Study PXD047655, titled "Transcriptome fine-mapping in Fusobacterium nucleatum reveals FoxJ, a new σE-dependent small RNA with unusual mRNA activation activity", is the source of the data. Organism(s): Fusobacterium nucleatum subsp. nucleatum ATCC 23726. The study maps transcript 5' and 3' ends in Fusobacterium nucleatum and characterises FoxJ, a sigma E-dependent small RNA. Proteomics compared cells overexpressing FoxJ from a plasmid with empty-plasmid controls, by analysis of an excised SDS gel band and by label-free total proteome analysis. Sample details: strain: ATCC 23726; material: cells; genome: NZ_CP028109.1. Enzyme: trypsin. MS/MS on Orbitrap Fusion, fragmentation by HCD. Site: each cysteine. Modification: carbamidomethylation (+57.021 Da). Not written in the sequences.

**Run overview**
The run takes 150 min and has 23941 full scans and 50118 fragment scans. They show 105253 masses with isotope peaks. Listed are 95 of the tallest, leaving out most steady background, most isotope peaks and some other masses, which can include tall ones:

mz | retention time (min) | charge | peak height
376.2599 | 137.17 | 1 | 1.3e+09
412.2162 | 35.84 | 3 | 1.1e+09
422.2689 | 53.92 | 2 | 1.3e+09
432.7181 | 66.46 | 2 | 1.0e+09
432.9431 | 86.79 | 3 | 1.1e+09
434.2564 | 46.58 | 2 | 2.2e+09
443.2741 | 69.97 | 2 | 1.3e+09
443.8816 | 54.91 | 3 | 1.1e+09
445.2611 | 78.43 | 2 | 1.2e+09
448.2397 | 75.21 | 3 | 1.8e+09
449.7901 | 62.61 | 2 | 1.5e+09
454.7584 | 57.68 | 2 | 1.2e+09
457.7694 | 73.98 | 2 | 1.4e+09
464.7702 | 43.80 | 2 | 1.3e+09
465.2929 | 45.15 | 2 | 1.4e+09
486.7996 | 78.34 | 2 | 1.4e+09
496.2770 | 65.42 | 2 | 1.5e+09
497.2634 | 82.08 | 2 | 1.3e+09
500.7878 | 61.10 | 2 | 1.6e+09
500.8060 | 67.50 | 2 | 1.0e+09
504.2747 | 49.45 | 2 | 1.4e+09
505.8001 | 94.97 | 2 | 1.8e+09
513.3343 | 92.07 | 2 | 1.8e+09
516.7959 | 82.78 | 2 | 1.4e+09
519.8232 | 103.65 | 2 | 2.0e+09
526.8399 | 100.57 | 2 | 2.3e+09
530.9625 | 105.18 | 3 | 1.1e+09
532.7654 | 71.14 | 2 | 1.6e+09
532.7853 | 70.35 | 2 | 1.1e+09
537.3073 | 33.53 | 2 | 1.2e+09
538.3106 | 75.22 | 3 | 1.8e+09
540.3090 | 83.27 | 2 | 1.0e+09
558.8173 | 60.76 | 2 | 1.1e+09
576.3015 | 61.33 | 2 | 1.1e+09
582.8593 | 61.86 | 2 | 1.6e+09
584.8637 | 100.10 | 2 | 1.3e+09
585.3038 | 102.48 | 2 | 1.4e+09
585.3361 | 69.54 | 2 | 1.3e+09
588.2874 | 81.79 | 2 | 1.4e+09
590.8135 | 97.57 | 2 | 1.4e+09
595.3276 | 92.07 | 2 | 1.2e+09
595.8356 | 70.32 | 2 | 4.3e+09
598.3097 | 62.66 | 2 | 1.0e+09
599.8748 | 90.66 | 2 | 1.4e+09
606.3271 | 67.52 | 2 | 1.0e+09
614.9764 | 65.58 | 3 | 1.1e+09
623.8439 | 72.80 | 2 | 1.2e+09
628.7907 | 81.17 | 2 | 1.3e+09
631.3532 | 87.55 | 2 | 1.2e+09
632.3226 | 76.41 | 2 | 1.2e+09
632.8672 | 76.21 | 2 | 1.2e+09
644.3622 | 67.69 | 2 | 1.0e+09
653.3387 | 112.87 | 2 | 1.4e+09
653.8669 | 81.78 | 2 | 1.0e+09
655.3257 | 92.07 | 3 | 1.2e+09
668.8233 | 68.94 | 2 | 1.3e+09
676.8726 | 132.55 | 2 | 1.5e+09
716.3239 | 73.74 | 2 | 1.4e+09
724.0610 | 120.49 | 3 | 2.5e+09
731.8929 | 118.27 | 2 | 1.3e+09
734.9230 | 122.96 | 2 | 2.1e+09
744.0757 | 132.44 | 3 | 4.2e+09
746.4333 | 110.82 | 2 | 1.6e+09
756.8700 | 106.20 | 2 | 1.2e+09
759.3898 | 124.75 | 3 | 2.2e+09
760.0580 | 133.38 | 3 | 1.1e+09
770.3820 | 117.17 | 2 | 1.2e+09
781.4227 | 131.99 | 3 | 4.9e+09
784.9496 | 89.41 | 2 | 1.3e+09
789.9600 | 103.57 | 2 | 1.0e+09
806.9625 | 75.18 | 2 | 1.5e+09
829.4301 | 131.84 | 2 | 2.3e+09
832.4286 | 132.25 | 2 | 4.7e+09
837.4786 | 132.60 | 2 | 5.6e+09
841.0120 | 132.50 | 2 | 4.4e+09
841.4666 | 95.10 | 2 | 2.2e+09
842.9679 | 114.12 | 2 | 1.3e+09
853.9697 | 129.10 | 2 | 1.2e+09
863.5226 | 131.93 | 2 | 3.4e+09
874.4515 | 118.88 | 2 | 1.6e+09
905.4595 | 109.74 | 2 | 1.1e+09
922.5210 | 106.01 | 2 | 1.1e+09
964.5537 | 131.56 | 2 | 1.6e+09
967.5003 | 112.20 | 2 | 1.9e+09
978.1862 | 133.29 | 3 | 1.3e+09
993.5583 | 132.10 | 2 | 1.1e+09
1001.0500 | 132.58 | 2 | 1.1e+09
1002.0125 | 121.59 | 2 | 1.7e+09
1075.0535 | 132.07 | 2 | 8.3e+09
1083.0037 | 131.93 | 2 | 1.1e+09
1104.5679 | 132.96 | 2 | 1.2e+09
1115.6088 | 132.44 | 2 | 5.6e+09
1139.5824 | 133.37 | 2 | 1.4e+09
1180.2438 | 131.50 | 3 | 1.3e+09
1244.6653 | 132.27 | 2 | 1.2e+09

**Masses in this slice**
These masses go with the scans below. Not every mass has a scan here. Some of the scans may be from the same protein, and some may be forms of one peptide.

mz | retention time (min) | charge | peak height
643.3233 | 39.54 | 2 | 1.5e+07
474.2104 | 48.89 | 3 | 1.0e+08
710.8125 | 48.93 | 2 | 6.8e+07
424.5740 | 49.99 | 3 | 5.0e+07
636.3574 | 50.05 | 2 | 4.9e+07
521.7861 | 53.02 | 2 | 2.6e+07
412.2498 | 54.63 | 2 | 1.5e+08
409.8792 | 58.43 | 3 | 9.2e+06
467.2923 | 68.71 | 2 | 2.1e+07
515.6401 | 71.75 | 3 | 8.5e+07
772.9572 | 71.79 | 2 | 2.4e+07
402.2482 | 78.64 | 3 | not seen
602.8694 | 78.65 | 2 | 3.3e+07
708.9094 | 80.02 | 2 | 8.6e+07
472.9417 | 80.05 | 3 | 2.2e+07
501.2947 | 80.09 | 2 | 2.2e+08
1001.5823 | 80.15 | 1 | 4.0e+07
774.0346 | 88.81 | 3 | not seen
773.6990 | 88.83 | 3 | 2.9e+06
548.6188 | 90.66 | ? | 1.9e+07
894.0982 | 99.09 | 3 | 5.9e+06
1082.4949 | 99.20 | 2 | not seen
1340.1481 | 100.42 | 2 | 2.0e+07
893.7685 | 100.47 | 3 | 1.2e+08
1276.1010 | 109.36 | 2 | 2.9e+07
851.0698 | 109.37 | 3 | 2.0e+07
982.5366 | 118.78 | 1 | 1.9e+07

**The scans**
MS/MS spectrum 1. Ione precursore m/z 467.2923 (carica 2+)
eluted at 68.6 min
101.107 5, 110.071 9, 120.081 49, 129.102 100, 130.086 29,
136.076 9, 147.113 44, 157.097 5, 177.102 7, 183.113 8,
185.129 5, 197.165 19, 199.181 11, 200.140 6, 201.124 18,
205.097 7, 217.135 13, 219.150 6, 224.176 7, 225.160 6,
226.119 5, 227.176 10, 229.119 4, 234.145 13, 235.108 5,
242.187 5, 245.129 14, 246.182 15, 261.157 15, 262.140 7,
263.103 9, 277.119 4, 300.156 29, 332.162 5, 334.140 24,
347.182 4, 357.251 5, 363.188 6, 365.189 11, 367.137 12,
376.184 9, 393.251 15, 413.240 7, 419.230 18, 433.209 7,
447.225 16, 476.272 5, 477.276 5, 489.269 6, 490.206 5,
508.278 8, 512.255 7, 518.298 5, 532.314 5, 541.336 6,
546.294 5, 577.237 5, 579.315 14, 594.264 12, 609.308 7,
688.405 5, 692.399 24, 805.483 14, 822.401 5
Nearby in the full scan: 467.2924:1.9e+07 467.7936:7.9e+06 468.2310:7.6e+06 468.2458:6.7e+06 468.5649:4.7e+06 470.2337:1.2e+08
Peptide matches:
  KLLADFVK, very high, 99%
Protein: Lipoprotein (HMPREF0397_1998, D5RFL3)
Peak annotations:
m/z 101.11: a_1
m/z 120.08: immonium F
m/z 129.10: y_1-H2O
m/z 130.09: y_1-NH3
m/z 147.11: y_1
m/z 224.18: b_2-H2O
m/z 225.16: b_2-NH3
m/z 242.19: b_2
m/z 246.18: y_2
m/z 300.16: internal LAD
m/z 334.14: internal ADF
m/z 393.25: y_3
m/z 413.24: internal LLAD
m/z 433.21: internal ADFV
m/z 447.23: internal LADF
m/z 508.28: y_4
m/z 541.34: b_5
m/z 579.32: y_5
m/z 688.41: b_6
m/z 692.40: y_6
m/z 805.48: y_7

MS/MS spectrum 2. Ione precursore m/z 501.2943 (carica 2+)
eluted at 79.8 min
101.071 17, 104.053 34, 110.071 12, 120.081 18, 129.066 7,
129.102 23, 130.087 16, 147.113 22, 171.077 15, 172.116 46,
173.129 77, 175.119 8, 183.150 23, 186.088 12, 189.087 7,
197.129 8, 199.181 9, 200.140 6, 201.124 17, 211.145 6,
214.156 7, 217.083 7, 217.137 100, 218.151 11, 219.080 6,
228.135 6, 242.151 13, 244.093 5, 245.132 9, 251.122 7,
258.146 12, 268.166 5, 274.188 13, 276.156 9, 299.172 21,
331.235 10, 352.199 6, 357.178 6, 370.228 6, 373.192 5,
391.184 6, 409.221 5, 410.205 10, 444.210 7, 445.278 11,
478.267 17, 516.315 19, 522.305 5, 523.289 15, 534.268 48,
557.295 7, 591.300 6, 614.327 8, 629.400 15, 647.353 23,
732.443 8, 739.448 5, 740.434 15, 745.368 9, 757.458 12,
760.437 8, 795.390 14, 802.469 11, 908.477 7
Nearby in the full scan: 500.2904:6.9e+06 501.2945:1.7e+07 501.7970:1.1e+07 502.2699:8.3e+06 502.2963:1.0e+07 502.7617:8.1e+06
Peptide matches:
  MIQLANLAK, very high, 99%
Protein: Lipoprotein (HMPREF0397_1998, D5RFL3)
Peak annotations:
m/z 101.07: immonium Q
m/z 104.05: immonium M
m/z 129.10: y_1-H2O
m/z 130.09: y_1-NH3
m/z 147.11: y_1
m/z 200.14: y_2-H2O
m/z 201.12: y_2-NH3
m/z 217.14: a_2
m/z 218.15: y_2
m/z 245.13: b_2
m/z 299.17: internal LAN
m/z 331.24: y_3
m/z 373.19: b_3
m/z 445.28: y_4
m/z 516.32: y_5
m/z 629.40: y_6
m/z 740.43: y_7-NH3
m/z 757.46: y_7
Further peaks fit a co-eluting peptide: RYVDLIMNPEVR [z=3] - y_1 175.12, y_2 274.19, b_4 534.27, y_5 614.33, b_5 647.35, y_6 745.37, b_6 760.44

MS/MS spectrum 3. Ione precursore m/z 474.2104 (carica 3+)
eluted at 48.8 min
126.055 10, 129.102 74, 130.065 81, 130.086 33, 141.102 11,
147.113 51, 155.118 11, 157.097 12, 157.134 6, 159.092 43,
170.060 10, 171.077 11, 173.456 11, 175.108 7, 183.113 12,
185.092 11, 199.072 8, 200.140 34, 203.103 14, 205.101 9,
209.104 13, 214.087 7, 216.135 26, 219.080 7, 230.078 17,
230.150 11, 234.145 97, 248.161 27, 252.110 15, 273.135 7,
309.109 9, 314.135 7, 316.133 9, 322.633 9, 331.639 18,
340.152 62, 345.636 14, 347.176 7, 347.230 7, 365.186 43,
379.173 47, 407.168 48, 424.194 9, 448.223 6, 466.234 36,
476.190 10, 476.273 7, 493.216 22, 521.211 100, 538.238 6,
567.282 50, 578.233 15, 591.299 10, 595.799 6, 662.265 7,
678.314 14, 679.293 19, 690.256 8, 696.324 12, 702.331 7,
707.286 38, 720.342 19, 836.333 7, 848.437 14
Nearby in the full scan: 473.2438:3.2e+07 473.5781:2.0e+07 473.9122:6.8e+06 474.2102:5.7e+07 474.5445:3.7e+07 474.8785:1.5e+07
Peptide matches:
  ESAHNWETTMSK, very high, 99%
Protein: Lipoprotein (HMPREF0397_1998, D5RFL3)
Peak annotations:
m/z 129.10: y_1-H2O
m/z 130.09: y_1-NH3
m/z 147.11: y_1
m/z 159.09: immonium W
m/z 175.11: internal TT-CO
m/z 185.09: internal TT-H2O
m/z 199.07: b_2-H2O
m/z 203.10: internal TT
m/z 209.10: internal AH
m/z 216.14: y_2-H2O
m/z 219.08: internal MS
m/z 234.15: y_2
m/z 252.11: internal HN
m/z 340.15: y_6-NH3++
m/z 347.18: y_3-H2O
m/z 365.19: y_3
m/z 407.17: b_4-H2O
m/z 448.22: y_4-H2O
m/z 466.23: y_4
m/z 521.21: b_5-H2O
m/z 567.28: y_5
m/z 678.31: y_6-H2O
m/z 679.29: y_6-NH3
m/z 696.32: y_6
m/z 707.29: b_6-H2O
m/z 836.33: b_7-H2O
Further peaks fit a co-eluting peptide: NIDNLKEDEVTK [z=3] - y_2 248.16, y_3 347.23, y_4 476.27, y_5 591.30, y_6 720.34, y_7 848.44

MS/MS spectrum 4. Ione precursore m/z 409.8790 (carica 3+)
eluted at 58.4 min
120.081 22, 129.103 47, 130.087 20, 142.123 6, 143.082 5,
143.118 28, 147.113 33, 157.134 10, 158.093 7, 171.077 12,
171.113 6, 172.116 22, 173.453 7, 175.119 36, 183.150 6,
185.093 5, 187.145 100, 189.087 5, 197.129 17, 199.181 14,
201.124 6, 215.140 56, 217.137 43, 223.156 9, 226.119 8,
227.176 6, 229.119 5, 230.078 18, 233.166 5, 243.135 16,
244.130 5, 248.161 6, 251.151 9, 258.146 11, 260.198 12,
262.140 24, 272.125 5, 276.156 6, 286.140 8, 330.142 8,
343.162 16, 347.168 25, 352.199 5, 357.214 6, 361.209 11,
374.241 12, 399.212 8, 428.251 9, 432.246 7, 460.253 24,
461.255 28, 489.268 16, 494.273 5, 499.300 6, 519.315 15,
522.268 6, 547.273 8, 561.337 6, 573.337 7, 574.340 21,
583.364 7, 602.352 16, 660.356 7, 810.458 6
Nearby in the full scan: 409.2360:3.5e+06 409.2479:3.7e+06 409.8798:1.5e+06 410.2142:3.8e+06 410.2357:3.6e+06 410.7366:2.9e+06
Peptide matches: not identified

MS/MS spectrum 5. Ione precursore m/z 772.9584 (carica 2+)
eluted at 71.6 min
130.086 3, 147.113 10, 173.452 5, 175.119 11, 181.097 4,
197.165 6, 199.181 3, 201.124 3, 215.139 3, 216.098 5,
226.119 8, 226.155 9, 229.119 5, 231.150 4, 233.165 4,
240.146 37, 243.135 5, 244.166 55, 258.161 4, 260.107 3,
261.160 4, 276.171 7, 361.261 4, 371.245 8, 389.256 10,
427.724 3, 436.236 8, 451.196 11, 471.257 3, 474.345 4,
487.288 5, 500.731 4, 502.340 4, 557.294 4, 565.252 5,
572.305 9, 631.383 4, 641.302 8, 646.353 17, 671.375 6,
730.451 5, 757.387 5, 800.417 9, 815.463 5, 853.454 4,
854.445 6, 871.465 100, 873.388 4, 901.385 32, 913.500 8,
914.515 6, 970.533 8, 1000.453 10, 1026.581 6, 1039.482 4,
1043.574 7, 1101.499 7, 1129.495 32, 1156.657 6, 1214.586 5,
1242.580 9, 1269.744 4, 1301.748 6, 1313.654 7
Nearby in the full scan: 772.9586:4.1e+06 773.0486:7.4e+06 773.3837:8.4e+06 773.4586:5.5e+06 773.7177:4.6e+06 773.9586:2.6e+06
Peptide matches:
  KFIIEVTNIKDPK, very high, 99%
Protein: Lipoprotein (HMPREF0397_1998, D5RFL3)
Peak annotations:
m/z 130.09: y_1-NH3
m/z 147.11: y_1
m/z 226.16: y_2-H2O
m/z 244.17: y_2
m/z 258.16: b_2-H2O
m/z 276.17: b_2
m/z 361.26: a_3
m/z 371.25: b_3-H2O
m/z 389.26: b_3
m/z 471.26: internal NIKD
m/z 474.35: a_4
m/z 487.29: y_4
m/z 502.34: b_4
m/z 631.38: b_5
m/z 730.45: b_6
m/z 815.46: y_7
m/z 1043.57: y_9
m/z 1156.66: y_10
m/z 1269.74: y_11
m/z 1301.75: b_11

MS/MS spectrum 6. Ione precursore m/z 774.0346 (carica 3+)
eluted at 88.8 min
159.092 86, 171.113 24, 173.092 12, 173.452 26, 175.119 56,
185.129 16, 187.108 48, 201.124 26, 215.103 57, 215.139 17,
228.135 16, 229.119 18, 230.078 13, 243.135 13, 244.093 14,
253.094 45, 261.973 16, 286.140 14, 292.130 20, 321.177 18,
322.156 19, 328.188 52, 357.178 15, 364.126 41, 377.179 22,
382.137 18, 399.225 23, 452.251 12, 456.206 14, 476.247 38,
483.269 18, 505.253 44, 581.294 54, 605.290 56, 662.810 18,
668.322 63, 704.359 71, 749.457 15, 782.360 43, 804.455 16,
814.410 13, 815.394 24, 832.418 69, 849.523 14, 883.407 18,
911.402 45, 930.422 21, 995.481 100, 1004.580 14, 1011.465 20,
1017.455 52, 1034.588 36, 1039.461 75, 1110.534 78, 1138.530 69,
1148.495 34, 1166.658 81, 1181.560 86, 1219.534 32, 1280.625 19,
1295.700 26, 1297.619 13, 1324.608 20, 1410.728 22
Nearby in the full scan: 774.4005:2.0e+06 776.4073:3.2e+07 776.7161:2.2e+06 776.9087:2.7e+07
Peptide matches:
  RSNFYNEQVWYQVEVSDR isolated at M+1, very high, 99%
Protein: Lipoprotein (HMPREF0397_1998, D5RFL3)
Peak annotations:
m/z 159.09: immonium W
m/z 175.12: y_1
m/z 187.11: internal VS
m/z 201.12: internal VE-CO
m/z 228.14: internal QV
m/z 229.12: internal VE
m/z 244.09: internal NE
m/z 292.13: internal YQ
m/z 328.19: internal VEV
m/z 357.18: internal EQV
m/z 377.18: y_3
m/z 456.21: b_7++
m/z 476.25: y_4
m/z 505.25: b_4
m/z 605.29: y_5
m/z 662.81: b_10++
m/z 668.32: b_5
m/z 704.36: y_6
m/z 782.36: b_6
m/z 814.41: y_7-H2O
m/z 815.39: y_7-NH3
m/z 832.42: y_7
m/z 883.41: a_7
m/z 911.40: b_7
m/z 995.48: y_8
m/z 1011.47: a_8
m/z 1039.46: b_8
m/z 1110.53: a_9
m/z 1138.53: b_9
m/z 1181.56: y_9
m/z 1280.63: y_10
m/z 1324.61: b_10

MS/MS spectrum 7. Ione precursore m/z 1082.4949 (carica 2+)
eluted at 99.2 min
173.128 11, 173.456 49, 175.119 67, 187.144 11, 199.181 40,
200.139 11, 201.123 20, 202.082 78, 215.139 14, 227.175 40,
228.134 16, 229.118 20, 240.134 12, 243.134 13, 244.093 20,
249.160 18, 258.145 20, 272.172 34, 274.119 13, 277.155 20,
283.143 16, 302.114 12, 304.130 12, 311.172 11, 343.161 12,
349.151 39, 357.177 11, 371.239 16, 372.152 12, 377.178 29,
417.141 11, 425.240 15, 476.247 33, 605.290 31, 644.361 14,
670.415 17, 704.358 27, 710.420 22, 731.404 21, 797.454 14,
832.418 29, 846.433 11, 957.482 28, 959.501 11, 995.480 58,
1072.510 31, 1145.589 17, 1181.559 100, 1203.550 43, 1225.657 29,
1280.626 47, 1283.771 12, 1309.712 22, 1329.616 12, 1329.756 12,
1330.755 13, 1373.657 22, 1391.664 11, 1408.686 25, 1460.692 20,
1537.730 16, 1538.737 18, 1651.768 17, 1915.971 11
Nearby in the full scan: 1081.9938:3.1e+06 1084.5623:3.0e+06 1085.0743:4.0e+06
Peptide matches:
  SNFYNEQVWYQVEVSDR isolated at M+1, very high, 99%
Protein: Lipoprotein (HMPREF0397_1998, D5RFL3)
Peak annotations:
m/z 175.12: y_1
m/z 200.14: internal QV-CO
m/z 201.12: internal VE-CO
m/z 202.08: b_2
m/z 228.13: internal QV
m/z 229.12: internal VE
m/z 244.09: internal NE
m/z 349.15: b_3
m/z 357.18: internal EQV
m/z 372.15: internal NEQ
m/z 377.18: y_3
m/z 476.25: y_4
m/z 605.29: y_5
m/z 704.36: y_6
m/z 832.42: y_7
m/z 995.48: y_8
m/z 1181.56: y_9
m/z 1280.63: y_10
m/z 1391.66: y_11-NH3
m/z 1408.69: y_11
m/z 1537.73: y_12
m/z 1538.74: y_12 isotope
m/z 1651.77: y_13

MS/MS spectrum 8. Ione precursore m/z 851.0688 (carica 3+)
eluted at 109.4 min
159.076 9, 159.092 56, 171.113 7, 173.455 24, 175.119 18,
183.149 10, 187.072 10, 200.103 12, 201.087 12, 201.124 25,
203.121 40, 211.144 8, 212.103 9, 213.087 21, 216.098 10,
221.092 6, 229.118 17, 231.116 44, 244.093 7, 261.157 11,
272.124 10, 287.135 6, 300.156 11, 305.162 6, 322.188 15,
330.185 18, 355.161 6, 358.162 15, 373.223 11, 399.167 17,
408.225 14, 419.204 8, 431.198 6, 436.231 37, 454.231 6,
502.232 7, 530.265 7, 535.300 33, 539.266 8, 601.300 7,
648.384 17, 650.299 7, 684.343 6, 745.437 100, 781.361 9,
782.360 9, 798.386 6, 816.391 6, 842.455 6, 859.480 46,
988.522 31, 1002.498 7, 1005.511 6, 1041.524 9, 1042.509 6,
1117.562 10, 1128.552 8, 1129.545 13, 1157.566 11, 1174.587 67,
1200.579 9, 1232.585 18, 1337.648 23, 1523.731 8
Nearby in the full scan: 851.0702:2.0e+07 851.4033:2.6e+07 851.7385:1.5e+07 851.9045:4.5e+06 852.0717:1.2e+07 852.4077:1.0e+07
Peptide matches:
  VMVAEATNPDWYGEENPLVNFR, very high, 99%
Protein: Lipoprotein (HMPREF0397_1998, D5RFL3)
Peak annotations:
m/z 159.08: internal GE-CO
m/z 159.09: immonium W
m/z 171.11: internal VA
m/z 175.12: y_1
m/z 183.15: internal PL-CO
m/z 187.07: internal GE
m/z 201.09: internal AE
m/z 203.12: a_2
m/z 211.14: internal PL
m/z 212.10: internal NP
m/z 213.09: internal PD
m/z 216.10: internal TN
m/z 221.09: internal YG
m/z 231.12: b_2
m/z 244.09: internal EN
m/z 272.12: internal AEA
m/z 287.14: internal ATN
m/z 300.16: internal VAE
m/z 305.16: y_2-NH3
m/z 322.19: y_2
m/z 330.19: b_3
m/z 373.22: y_6++
m/z 399.17: internal PDW
m/z 419.20: y_3-NH3
m/z 431.20: internal MVAE
m/z 436.23: y_3
m/z 454.23: internal ENPL
m/z 530.27: b_5
m/z 535.30: y_4
m/z 601.30: b_6
m/z 648.38: y_5
m/z 684.34: b_7-H2O
m/z 745.44: y_6
m/z 798.39: b_8-H2O
m/z 816.39: b_8
m/z 842.46: y_7-NH3
m/z 859.48: y_7
m/z 988.52: y_8
m/z 1117.56: y_9
m/z 1157.57: y_10-NH3
m/z 1174.59: y_10
m/z 1337.65: y_11
m/z 1523.73: y_12

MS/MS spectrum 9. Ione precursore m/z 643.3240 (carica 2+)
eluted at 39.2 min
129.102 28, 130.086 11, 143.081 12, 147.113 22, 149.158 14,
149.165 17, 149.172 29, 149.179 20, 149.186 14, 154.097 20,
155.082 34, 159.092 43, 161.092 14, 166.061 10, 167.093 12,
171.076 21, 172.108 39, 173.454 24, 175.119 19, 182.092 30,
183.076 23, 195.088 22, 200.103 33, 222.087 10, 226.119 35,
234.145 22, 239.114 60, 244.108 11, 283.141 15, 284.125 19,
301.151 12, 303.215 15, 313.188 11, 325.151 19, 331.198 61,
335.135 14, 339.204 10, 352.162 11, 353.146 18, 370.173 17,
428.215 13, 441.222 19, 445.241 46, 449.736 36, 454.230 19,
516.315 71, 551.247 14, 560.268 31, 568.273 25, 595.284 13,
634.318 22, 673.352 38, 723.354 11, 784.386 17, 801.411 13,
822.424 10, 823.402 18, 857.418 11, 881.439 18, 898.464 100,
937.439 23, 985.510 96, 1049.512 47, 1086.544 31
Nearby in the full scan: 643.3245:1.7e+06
Peptide matches:
  QATSPQLDNPSK, very high, 99%
Protein: Lipoprotein (HMPREF0397_1998, D5RFL3)
Peak annotations:
m/z 129.10: y_1-H2O
m/z 130.09: y_1-NH3
m/z 147.11: y_1
m/z 172.11: a_2
m/z 182.09: b_2-H2O
m/z 183.08: b_2-NH3
m/z 200.10: b_2
m/z 226.12: internal PQ
m/z 234.15: y_2
m/z 283.14: b_3-H2O
m/z 284.13: b_3-NH3
m/z 301.15: b_3
m/z 313.19: y_3-H2O
m/z 331.20: y_3
m/z 339.20: internal PQL
m/z 370.17: b_4-H2O
m/z 428.22: y_4-NH3
m/z 441.22: y_8-NH3++
m/z 445.24: y_4
m/z 449.74: y_8++
m/z 454.23: internal PQLD
m/z 560.27: y_5
m/z 568.27: internal PQLDN
m/z 595.28: b_6-H2O
m/z 634.32: precursor-H2O++
m/z 673.35: y_6
m/z 784.39: y_7-NH3
m/z 801.41: y_7
m/z 823.40: b_8-H2O
m/z 881.44: y_8-NH3
m/z 898.46: y_8
m/z 937.44: b_9-H2O
m/z 1086.54: y_10

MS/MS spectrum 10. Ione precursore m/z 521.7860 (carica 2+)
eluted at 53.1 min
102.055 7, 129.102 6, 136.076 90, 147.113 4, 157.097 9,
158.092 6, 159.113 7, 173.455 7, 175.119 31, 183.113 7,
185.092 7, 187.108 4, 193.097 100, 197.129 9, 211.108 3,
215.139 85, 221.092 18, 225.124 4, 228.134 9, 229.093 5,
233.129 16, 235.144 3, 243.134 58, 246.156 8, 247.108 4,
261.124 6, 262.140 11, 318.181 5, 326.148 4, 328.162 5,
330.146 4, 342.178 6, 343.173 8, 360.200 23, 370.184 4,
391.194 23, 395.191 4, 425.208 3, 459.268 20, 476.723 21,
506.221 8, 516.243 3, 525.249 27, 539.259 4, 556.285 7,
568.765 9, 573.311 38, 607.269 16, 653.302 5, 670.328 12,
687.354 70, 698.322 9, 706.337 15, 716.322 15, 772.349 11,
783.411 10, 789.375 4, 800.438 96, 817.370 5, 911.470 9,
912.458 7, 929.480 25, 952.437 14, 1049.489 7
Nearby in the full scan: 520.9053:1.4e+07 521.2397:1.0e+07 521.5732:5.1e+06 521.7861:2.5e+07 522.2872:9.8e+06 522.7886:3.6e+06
Peptide matches:
  LELNNVNAR, very high, 99%
Protein: Lipoprotein (HMPREF0397_1998, D5RFL3)
Peak annotations:
m/z 102.06: immonium E
m/z 158.09: y_1-NH3
m/z 175.12: y_1
m/z 215.14: a_2
m/z 225.12: b_2-H2O
m/z 228.13: internal LN
m/z 229.09: internal NN
m/z 243.13: b_2
m/z 246.16: y_2
m/z 328.16: internal NNV
m/z 342.18: internal LNN
m/z 343.17: y_3-NH3
m/z 360.20: y_3
m/z 459.27: y_4
m/z 556.29: y_5-NH3
m/z 573.31: y_5
m/z 670.33: y_6-NH3
m/z 687.35: y_6
m/z 783.41: y_7-NH3
m/z 800.44: y_7
m/z 911.47: y_8-H2O
m/z 912.46: y_8-NH3
m/z 929.48: y_8

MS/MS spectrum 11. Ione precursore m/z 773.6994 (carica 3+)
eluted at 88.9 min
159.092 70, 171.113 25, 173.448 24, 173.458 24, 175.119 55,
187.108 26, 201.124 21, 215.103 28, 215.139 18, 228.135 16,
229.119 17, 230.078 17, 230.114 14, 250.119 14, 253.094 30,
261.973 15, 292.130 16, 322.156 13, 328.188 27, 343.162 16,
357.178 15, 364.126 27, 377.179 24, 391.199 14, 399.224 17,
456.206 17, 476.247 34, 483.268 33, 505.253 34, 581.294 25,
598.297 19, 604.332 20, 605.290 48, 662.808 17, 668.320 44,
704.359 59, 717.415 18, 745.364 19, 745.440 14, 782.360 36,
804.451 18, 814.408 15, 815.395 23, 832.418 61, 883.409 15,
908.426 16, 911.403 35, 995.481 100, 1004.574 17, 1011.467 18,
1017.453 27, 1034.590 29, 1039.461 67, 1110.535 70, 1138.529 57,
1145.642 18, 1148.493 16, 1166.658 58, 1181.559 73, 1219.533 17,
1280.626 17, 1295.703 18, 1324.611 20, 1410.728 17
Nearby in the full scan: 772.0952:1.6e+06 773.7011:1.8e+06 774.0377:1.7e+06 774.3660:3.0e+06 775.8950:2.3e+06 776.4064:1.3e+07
Peptide matches:
  RSNFYNEQVWYQVEVSDR, very high, 99%
Protein: Lipoprotein (HMPREF0397_1998, D5RFL3)
Peak annotations:
m/z 159.09: immonium W
m/z 175.12: y_1
m/z 187.11: internal VS
m/z 201.12: internal VE-CO
m/z 228.14: internal QV
m/z 229.12: internal VE
m/z 230.11: y_4-NH3++
m/z 292.13: internal YQ
m/z 357.18: internal EQV
m/z 377.18: y_3
m/z 391.20: internal YQV
m/z 456.21: b_7++
m/z 476.25: y_4
m/z 505.25: b_4
m/z 605.29: y_5
m/z 662.81: b_10++
m/z 668.32: b_5
m/z 704.36: y_6
m/z 782.36: b_6
m/z 814.41: y_7-H2O
m/z 815.40: y_7-NH3
m/z 832.42: y_7
m/z 883.41: a_7
m/z 911.40: b_7
m/z 995.48: y_8
m/z 1011.47: a_8
m/z 1039.46: b_8
m/z 1110.54: a_9
m/z 1138.53: b_9
m/z 1181.56: y_9
m/z 1280.63: y_10
m/z 1324.61: b_10
Further peaks fit a co-eluting peptide: DVIAMSFDSPYSSK [z=2] - b_2 215.10, b_3 328.19, b_4 399.22, y_5 581.29, y_9 1017.45, y_10 1148.49, y_11 1219.53

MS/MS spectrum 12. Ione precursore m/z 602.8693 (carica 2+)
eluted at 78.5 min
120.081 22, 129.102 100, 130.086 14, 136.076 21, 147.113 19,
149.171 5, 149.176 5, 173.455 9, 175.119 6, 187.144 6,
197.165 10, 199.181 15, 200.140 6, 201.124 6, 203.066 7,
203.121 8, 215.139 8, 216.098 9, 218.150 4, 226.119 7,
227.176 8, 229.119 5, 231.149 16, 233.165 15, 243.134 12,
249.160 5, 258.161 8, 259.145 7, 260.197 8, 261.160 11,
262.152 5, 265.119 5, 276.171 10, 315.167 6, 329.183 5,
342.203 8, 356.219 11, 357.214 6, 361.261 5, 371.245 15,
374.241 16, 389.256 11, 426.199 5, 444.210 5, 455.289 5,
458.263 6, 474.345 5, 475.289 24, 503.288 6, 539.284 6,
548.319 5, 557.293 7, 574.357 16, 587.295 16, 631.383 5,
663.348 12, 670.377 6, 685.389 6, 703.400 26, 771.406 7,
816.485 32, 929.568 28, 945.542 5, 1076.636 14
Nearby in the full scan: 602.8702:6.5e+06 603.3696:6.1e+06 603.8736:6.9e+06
Compared with scan 5, the neutral mass is about 340.18 Da lighter. Shared peaks include scan 5's b_2, b_3, b_5 and y_1. Moved by the same mass: that scan's y_7 to 475.29 (y_4 here), y_9 to 703.40 (y_6 here), y_10 to 816.49 (y_7 here), y_11 to 929.57 (y_8 here).
Peptide matches:
  KFIIEVTNIK, very high, 99%
Protein: Lipoprotein (HMPREF0397_1998, D5RFL3)
Peak annotations:
m/z 120.08: immonium F
m/z 129.10: y_1-H2O
m/z 130.09: y_1-NH3
m/z 147.11: y_1
m/z 199.18: internal II-CO
m/z 201.12: internal VT
m/z 215.14: internal IE-CO
m/z 216.10: internal TN
m/z 227.18: internal II
m/z 229.12: internal EV
m/z 233.17: internal FI-CO
m/z 243.13: internal IE
m/z 258.16: b_2-H2O
m/z 259.15: b_2-NH3
m/z 260.20: y_2
m/z 261.16: internal FI
m/z 276.17: b_2
m/z 315.17: internal VTN
m/z 329.18: internal TNI
m/z 342.20: internal IEV
m/z 356.22: internal IIE
m/z 357.21: y_3-NH3
m/z 361.26: a_3
m/z 371.25: b_3-H2O
m/z 374.24: y_3
m/z 389.26: b_3
m/z 444.21: internal EVTN
m/z 455.29: internal IIEV
m/z 458.26: y_4-NH3
m/z 475.29: y_4
m/z 503.29: internal FIIE
m/z 574.36: y_5
m/z 631.38: b_5
m/z 685.39: y_6-H2O
m/z 703.40: y_6
m/z 816.49: y_7
m/z 929.57: y_8
m/z 945.54: b_8
m/z 1076.64: y_9

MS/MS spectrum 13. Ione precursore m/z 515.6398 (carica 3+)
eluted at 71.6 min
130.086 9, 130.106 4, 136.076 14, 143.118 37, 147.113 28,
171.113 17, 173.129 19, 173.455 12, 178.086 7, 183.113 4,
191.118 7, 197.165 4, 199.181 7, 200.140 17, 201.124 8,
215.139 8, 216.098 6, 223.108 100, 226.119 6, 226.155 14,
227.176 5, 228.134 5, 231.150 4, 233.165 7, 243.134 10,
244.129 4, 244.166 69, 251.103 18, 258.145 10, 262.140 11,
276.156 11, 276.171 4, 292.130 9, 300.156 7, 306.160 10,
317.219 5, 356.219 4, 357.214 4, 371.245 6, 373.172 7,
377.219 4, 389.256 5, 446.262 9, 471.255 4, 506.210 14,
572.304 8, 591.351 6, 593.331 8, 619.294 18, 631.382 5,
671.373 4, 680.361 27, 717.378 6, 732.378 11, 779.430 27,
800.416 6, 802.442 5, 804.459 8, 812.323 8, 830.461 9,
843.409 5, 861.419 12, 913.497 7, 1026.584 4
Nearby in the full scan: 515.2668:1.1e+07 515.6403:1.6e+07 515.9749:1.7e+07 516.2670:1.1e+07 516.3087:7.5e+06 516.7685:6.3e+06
The same neutral mass as scan 5, at another charge and at about the same time. Shared peaks include that scan's b_2, b_3, b_5, y_1 and y_2.
Peptide matches:
  KFIIEVTNIKDPK, high, 90%
Protein: Lipoprotein (HMPREF0397_1998, D5RFL3)
Peak annotations:
m/z 130.09: y_1-NH3
m/z 147.11: y_1
m/z 226.16: y_2-H2O
m/z 244.17: y_2
m/z 276.17: b_2
m/z 357.21: b_6-NH3++
m/z 371.25: b_3-H2O
m/z 389.26: b_3
m/z 631.38: b_5
Further peaks fit a co-eluting peptide: GLEILDEDK [z=2] - b_2 171.11, y_2 262.14, b_3 300.16, y_4 506.21, y_5 619.29, y_6 732.38, y_7 861.42

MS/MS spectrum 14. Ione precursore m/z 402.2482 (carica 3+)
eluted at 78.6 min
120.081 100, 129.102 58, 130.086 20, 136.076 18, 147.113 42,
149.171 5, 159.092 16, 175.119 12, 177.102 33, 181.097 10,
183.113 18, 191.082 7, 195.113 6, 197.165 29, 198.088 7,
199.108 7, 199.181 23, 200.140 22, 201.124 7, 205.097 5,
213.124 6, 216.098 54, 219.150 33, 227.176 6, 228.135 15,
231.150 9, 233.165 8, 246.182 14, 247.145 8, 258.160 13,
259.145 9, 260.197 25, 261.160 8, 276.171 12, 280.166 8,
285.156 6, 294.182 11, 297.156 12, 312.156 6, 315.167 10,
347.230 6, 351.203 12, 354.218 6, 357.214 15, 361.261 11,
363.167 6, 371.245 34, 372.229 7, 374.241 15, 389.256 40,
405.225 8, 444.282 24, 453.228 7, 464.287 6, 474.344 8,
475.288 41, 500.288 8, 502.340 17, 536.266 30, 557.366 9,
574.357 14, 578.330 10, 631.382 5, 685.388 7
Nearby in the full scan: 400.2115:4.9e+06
The same neutral mass as scan 12, in a different charge state and at about the same time. The peaks in common include that scan's b_2, b_3, b_5, y_1, y_2, y_3, y_4 and y_5.
Peptide matches:
  KFIIEVTNIK, very high, 99%
Protein: Lipoprotein (HMPREF0397_1998, D5RFL3)
Peak annotations:
m/z 120.08: immonium F
m/z 129.10: y_1-H2O
m/z 130.09: y_1-NH3
m/z 147.11: y_1
m/z 183.11: internal VT-H2O
m/z 198.09: internal TN-H2O
m/z 199.18: internal II-CO
m/z 200.14: internal NI-CO
m/z 201.12: internal VT
m/z 216.10: internal TN
m/z 227.18: internal II
m/z 228.14: internal NI
m/z 233.17: internal FI-CO
m/z 258.16: b_2-H2O
m/z 259.15: b_2-NH3
m/z 260.20: y_2
m/z 261.16: internal FI
m/z 276.17: b_2
m/z 297.16: internal VTN-H2O
m/z 315.17: internal VTN
m/z 357.21: y_3-NH3
m/z 361.26: a_3
m/z 371.25: b_3-H2O
m/z 372.23: b_3-NH3
m/z 374.24: y_3
m/z 389.26: b_3
m/z 474.34: a_4
m/z 475.29: y_4
m/z 502.34: b_4
m/z 574.36: y_5
m/z 631.38: b_5
m/z 685.39: y_6-H2O

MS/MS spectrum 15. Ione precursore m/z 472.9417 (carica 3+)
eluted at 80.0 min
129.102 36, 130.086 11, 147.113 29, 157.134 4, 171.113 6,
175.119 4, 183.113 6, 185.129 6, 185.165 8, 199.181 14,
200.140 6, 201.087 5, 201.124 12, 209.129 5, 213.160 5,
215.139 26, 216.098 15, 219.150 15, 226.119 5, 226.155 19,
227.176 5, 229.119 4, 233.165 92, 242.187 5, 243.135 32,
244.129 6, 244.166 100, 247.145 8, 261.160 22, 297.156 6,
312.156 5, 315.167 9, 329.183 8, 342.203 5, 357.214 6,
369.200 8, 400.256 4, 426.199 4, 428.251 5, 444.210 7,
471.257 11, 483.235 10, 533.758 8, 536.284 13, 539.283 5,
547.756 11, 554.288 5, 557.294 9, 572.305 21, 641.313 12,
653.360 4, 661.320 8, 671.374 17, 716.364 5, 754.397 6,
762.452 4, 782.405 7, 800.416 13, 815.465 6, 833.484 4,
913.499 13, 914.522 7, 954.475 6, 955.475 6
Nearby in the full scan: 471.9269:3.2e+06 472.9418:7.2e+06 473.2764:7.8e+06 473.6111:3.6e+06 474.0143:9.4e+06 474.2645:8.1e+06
Compared with scan 13, this peptide measures about 128.09 Da lighter. The peaks in common include scan 13's y_1 and y_2. Moved by the same mass: scan 13's b_3 to 261.16 (b_2 here).
Peptide matches:
  FIIEVTNIKDPK, high, 90%
Protein: Lipoprotein (HMPREF0397_1998, D5RFL3)
Peak annotations:
m/z 129.10: y_1-H2O
m/z 130.09: y_1-NH3
m/z 147.11: y_1
m/z 226.16: y_2-H2O
m/z 233.17: a_2
m/z 244.17: y_2
m/z 261.16: b_2
m/z 297.16: internal VTN-H2O
m/z 315.17: internal VTN
m/z 329.18: internal TNI
m/z 342.20: internal IEV
m/z 357.21: internal IKD
m/z 428.25: internal VTNI
m/z 444.21: internal EVTN
m/z 471.26: internal NIKD
m/z 800.42: b_7-NH3
m/z 815.47: y_7
m/z 913.50: b_8-NH3
Further peaks fit a co-eluting peptide: VFIVAEISANHGR [z=3] - y_1 175.12, b_2 247.15, y_3 369.20, y_6 641.31, y_7 754.40, y_9 954.48

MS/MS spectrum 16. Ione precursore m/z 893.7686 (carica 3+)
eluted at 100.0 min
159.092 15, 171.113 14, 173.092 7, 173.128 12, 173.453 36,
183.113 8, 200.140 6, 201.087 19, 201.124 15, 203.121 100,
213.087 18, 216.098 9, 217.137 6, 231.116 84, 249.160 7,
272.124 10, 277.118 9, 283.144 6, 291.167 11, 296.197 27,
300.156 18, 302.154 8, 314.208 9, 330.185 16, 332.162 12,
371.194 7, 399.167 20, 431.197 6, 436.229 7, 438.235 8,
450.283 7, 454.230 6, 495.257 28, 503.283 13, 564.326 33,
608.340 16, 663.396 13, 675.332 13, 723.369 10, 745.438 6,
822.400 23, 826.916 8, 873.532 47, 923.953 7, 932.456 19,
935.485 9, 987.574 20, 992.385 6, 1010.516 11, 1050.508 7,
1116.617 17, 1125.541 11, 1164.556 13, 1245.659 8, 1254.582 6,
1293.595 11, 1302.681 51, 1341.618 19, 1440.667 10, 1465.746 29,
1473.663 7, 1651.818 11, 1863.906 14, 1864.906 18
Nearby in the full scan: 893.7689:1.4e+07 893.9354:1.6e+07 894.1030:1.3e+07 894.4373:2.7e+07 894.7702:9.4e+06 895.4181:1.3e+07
Relative to scan 8, this peptide measures about 128.10 Da heavier. Shared peaks include that scan's b_2 and b_3. Moved by the same mass: that scan's y_2 to 450.28 (y_3 here), y_3 to 564.33 (y_4 here), y_4 to 663.40 (y_5 here), y_6 to 873.53 (y_7 here), y_7 to 987.57 (y_8 here).
Peptide matches:
  VMVAEATNPDWYGEENPLVNFRK, very high, 99%
Protein: Lipoprotein (HMPREF0397_1998, D5RFL3)
Peak annotations:
m/z 159.09: immonium W
m/z 171.11: internal VA
m/z 173.09: internal AT
m/z 201.09: internal AE
m/z 203.12: a_2
m/z 213.09: internal PD
m/z 216.10: internal TN
m/z 231.12: b_2
m/z 272.12: internal AEA
m/z 300.16: internal VAE
m/z 302.15: internal MVA
m/z 330.19: b_3
m/z 371.19: internal VAEA
m/z 399.17: internal PDW
m/z 431.20: internal MVAE
m/z 450.28: y_3
m/z 454.23: internal ENPL
m/z 564.33: y_4
m/z 663.40: y_5
m/z 873.53: y_7
m/z 932.46: y_15++
m/z 987.57: y_8
m/z 1116.62: y_9
m/z 1245.66: y_10
m/z 1302.68: y_11
m/z 1465.75: y_12
m/z 1651.82: y_13
m/z 1863.91: y_15
m/z 1864.91: y_15 isotope
Further peaks fit a co-eluting peptide: ISLMSEDSSLDIGFGSK [z=2] - b_2 201.12, y_3 291.17, b_3 314.21, y_4 438.24, y_5 495.26, y_6 608.34, y_7 723.37, y_10 1010.52, y_11 1125.54, y_12 1254.58, y_13 1341.62

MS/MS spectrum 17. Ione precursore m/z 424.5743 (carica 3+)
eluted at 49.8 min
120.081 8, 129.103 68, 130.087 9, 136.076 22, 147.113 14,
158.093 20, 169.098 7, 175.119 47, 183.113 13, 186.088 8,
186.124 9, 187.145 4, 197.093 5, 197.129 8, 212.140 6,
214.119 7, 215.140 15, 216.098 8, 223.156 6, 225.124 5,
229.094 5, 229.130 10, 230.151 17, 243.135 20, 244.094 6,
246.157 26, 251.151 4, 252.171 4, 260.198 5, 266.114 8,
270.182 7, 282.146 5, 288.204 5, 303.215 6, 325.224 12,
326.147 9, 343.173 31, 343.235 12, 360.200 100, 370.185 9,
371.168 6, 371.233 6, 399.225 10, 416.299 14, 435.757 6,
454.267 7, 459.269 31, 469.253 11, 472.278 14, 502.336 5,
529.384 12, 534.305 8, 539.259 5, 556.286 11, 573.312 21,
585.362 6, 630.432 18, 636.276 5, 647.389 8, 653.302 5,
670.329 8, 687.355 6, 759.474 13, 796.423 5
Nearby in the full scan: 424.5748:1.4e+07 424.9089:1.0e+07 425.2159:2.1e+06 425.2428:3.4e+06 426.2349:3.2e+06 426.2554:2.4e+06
Relative to scan 10, the neutral mass is about 229.14 Da heavier. Recurring here: that scan's y_1, y_2, y_3, y_4, y_5 and y_6. Moved by the same mass: scan 10's b_2 to 472.28 (b_4 here).
Peptide matches:
  TKLELNNVNAR, very high, 99%
Protein: Lipoprotein (HMPREF0397_1998, D5RFL3)
Peak annotations:
m/z 158.09: y_1-NH3
m/z 175.12: y_1
m/z 186.09: internal NA
m/z 186.12: internal NV-CO
m/z 212.14: b_2-H2O
m/z 214.12: internal NV
m/z 215.14: internal LE-CO
m/z 225.12: internal LE-H2O
m/z 229.09: internal NN
m/z 229.13: y_2-NH3
m/z 230.15: b_2
m/z 243.14: internal LE
m/z 246.16: y_2
m/z 325.22: b_3-H2O
m/z 343.17: y_3-NH3
m/z 343.24: b_3
m/z 360.20: y_3
m/z 371.23: internal KLE
m/z 454.27: b_4-H2O
m/z 459.27: y_4
m/z 472.28: b_4
m/z 556.29: y_5-NH3
m/z 573.31: y_5
m/z 585.36: b_5
m/z 670.33: y_6-NH3
m/z 687.36: y_6
m/z 796.42: b_7-NH3

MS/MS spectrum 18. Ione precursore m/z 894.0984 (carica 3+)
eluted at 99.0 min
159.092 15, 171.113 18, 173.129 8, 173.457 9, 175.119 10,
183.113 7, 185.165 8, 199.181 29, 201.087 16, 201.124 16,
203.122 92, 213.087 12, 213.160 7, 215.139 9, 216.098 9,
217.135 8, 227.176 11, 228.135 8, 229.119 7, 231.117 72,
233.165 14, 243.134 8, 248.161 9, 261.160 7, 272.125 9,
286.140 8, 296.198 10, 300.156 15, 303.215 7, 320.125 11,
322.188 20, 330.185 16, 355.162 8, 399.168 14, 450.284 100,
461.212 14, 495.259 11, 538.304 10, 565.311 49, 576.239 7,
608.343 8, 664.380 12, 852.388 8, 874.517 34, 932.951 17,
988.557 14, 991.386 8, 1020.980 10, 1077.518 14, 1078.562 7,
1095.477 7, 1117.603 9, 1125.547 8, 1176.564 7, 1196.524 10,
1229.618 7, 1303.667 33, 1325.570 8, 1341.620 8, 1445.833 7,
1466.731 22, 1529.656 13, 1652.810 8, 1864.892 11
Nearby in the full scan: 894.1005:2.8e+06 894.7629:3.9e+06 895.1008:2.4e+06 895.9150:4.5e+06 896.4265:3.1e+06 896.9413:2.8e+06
Relative to scan 16, the neutral mass is about 0.99 Da heavier. Recurring here: scan 16's b_2, b_3 and y_3. Moved by the same mass: that scan's y_4 to 565.31, y_5 to 664.38, y_7 to 874.52, y_8 to 988.56, y_9 to 1117.60.
Peptide matches:
  VMVAEATNPDWYGEENPLVN[Deamidated]FRK, very high, 99%
Protein: Lipoprotein (HMPREF0397_1998, D5RFL3)
Peak annotations:
m/z 159.09: immonium W
m/z 171.11: internal VA
m/z 185.17: internal LV-CO
m/z 201.09: internal AE
m/z 203.12: a_2
m/z 213.09: internal PD
m/z 213.16: internal LV
m/z 216.10: internal TN
m/z 217.14: y_3-NH3++
m/z 231.12: b_2
m/z 272.13: internal AEA
m/z 300.16: internal VAE
m/z 303.22: y_2
m/z 330.19: b_3
m/z 399.17: internal PDW
m/z 450.28: y_3
m/z 565.31: y_4
m/z 664.38: y_5
m/z 874.52: y_7
m/z 932.95: y_15++
m/z 988.56: y_8
m/z 1117.60: y_9
m/z 1229.62: y_10-NH3
m/z 1303.67: y_11
m/z 1466.73: y_12
m/z 1652.81: y_13
m/z 1864.89: y_15

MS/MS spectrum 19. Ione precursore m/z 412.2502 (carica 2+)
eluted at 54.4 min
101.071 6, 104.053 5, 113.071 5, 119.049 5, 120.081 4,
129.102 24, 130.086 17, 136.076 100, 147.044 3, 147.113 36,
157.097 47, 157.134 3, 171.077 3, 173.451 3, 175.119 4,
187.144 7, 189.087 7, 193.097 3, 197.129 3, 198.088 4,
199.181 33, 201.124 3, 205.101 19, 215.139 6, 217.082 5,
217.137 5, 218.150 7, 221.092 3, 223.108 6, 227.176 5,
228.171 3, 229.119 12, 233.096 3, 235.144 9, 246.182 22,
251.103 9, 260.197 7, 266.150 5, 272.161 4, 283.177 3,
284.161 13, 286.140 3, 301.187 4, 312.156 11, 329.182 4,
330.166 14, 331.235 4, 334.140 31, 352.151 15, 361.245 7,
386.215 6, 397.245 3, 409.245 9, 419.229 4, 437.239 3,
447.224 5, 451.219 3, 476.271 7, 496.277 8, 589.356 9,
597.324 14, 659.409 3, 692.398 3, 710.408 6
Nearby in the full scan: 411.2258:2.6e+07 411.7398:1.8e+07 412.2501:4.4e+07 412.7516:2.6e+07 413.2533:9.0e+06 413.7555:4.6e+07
Peptide matches:
  ILTSYVK, very high, 99%
Protein: Lipoprotein (HMPREF0397_1998, D5RFL3)
Peak annotations:
m/z 129.10: y_1-H2O
m/z 130.09: y_1-NH3
m/z 136.08: immonium Y
m/z 147.11: y_1
m/z 199.18: a_2
m/z 227.18: b_2
m/z 228.17: y_2-H2O
m/z 246.18: y_2
m/z 334.14: internal TSY-H2O
m/z 352.15: internal TSY
m/z 397.25: b_4-H2O
m/z 409.25: y_3
m/z 451.22: internal TSYV
m/z 496.28: y_4
m/z 597.32: y_5
m/z 692.40: y_6-H2O
m/z 710.41: y_6

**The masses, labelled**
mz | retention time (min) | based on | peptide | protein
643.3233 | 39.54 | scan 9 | QATSPQLDNPSK | Lipoprotein (D5RFL3)
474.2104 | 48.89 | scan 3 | ESAHNWETTMSK | Lipoprotein (D5RFL3)
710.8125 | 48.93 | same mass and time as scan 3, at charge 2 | ESAHNWETTMSK | Lipoprotein (D5RFL3)
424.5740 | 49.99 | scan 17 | TKLELNNVNAR | Lipoprotein (D5RFL3)
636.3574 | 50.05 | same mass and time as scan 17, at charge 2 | TKLELNNVNAR | Lipoprotein (D5RFL3)
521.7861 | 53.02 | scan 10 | LELNNVNAR | Lipoprotein (D5RFL3)
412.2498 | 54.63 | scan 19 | ILTSYVK | Lipoprotein (D5RFL3)
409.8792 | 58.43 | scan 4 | unassigned | -
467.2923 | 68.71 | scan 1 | KLLADFVK | Lipoprotein (D5RFL3)
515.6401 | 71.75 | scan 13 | KFIIEVTNIKDPK | Lipoprotein (D5RFL3)
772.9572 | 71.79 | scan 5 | KFIIEVTNIKDPK | Lipoprotein (D5RFL3)
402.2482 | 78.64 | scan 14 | KFIIEVTNIK | Lipoprotein (D5RFL3)
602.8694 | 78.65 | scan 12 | KFIIEVTNIK | Lipoprotein (D5RFL3)
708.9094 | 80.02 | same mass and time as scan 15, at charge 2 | FIIEVTNIKDPK | Lipoprotein (D5RFL3)
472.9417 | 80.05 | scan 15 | FIIEVTNIKDPK | Lipoprotein (D5RFL3)
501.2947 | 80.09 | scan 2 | MIQLANLAK | Lipoprotein (D5RFL3)
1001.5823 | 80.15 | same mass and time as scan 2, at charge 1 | MIQLANLAK | Lipoprotein (D5RFL3)
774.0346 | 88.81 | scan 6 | RSNFYNEQVWYQVEVSDR isolated at M+1 | Lipoprotein (D5RFL3)
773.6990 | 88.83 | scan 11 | RSNFYNEQVWYQVEVSDR | Lipoprotein (D5RFL3)
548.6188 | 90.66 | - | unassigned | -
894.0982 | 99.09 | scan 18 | VMVAEATNPDWYGEENPLVN[Deamidated]FRK | Lipoprotein (D5RFL3)
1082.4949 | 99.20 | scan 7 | SNFYNEQVWYQVEVSDR isolated at M+1 | Lipoprotein (D5RFL3)
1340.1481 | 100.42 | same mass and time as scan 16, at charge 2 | VMVAEATNPDWYGEENPLVNFRK | Lipoprotein (D5RFL3)
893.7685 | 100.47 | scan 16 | VMVAEATNPDWYGEENPLVNFRK | Lipoprotein (D5RFL3)
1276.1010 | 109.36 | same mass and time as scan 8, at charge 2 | VMVAEATNPDWYGEENPLVNFR | Lipoprotein (D5RFL3)
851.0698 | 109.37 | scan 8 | VMVAEATNPDWYGEENPLVNFR | Lipoprotein (D5RFL3)
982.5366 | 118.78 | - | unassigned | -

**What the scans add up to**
- Scans 1, 2, 3, 5, 6, 7, 8, 9, 10, 11, 12, 13, 14, 15, 16, 17, 18 and 19: 14 peptides of Lipoprotein (HMPREF0397_1998, D5RFL3). These scans cover residues 36-70, 104-110, 115-127, 136-147, 181-215 and 220-230 of its 248 residues.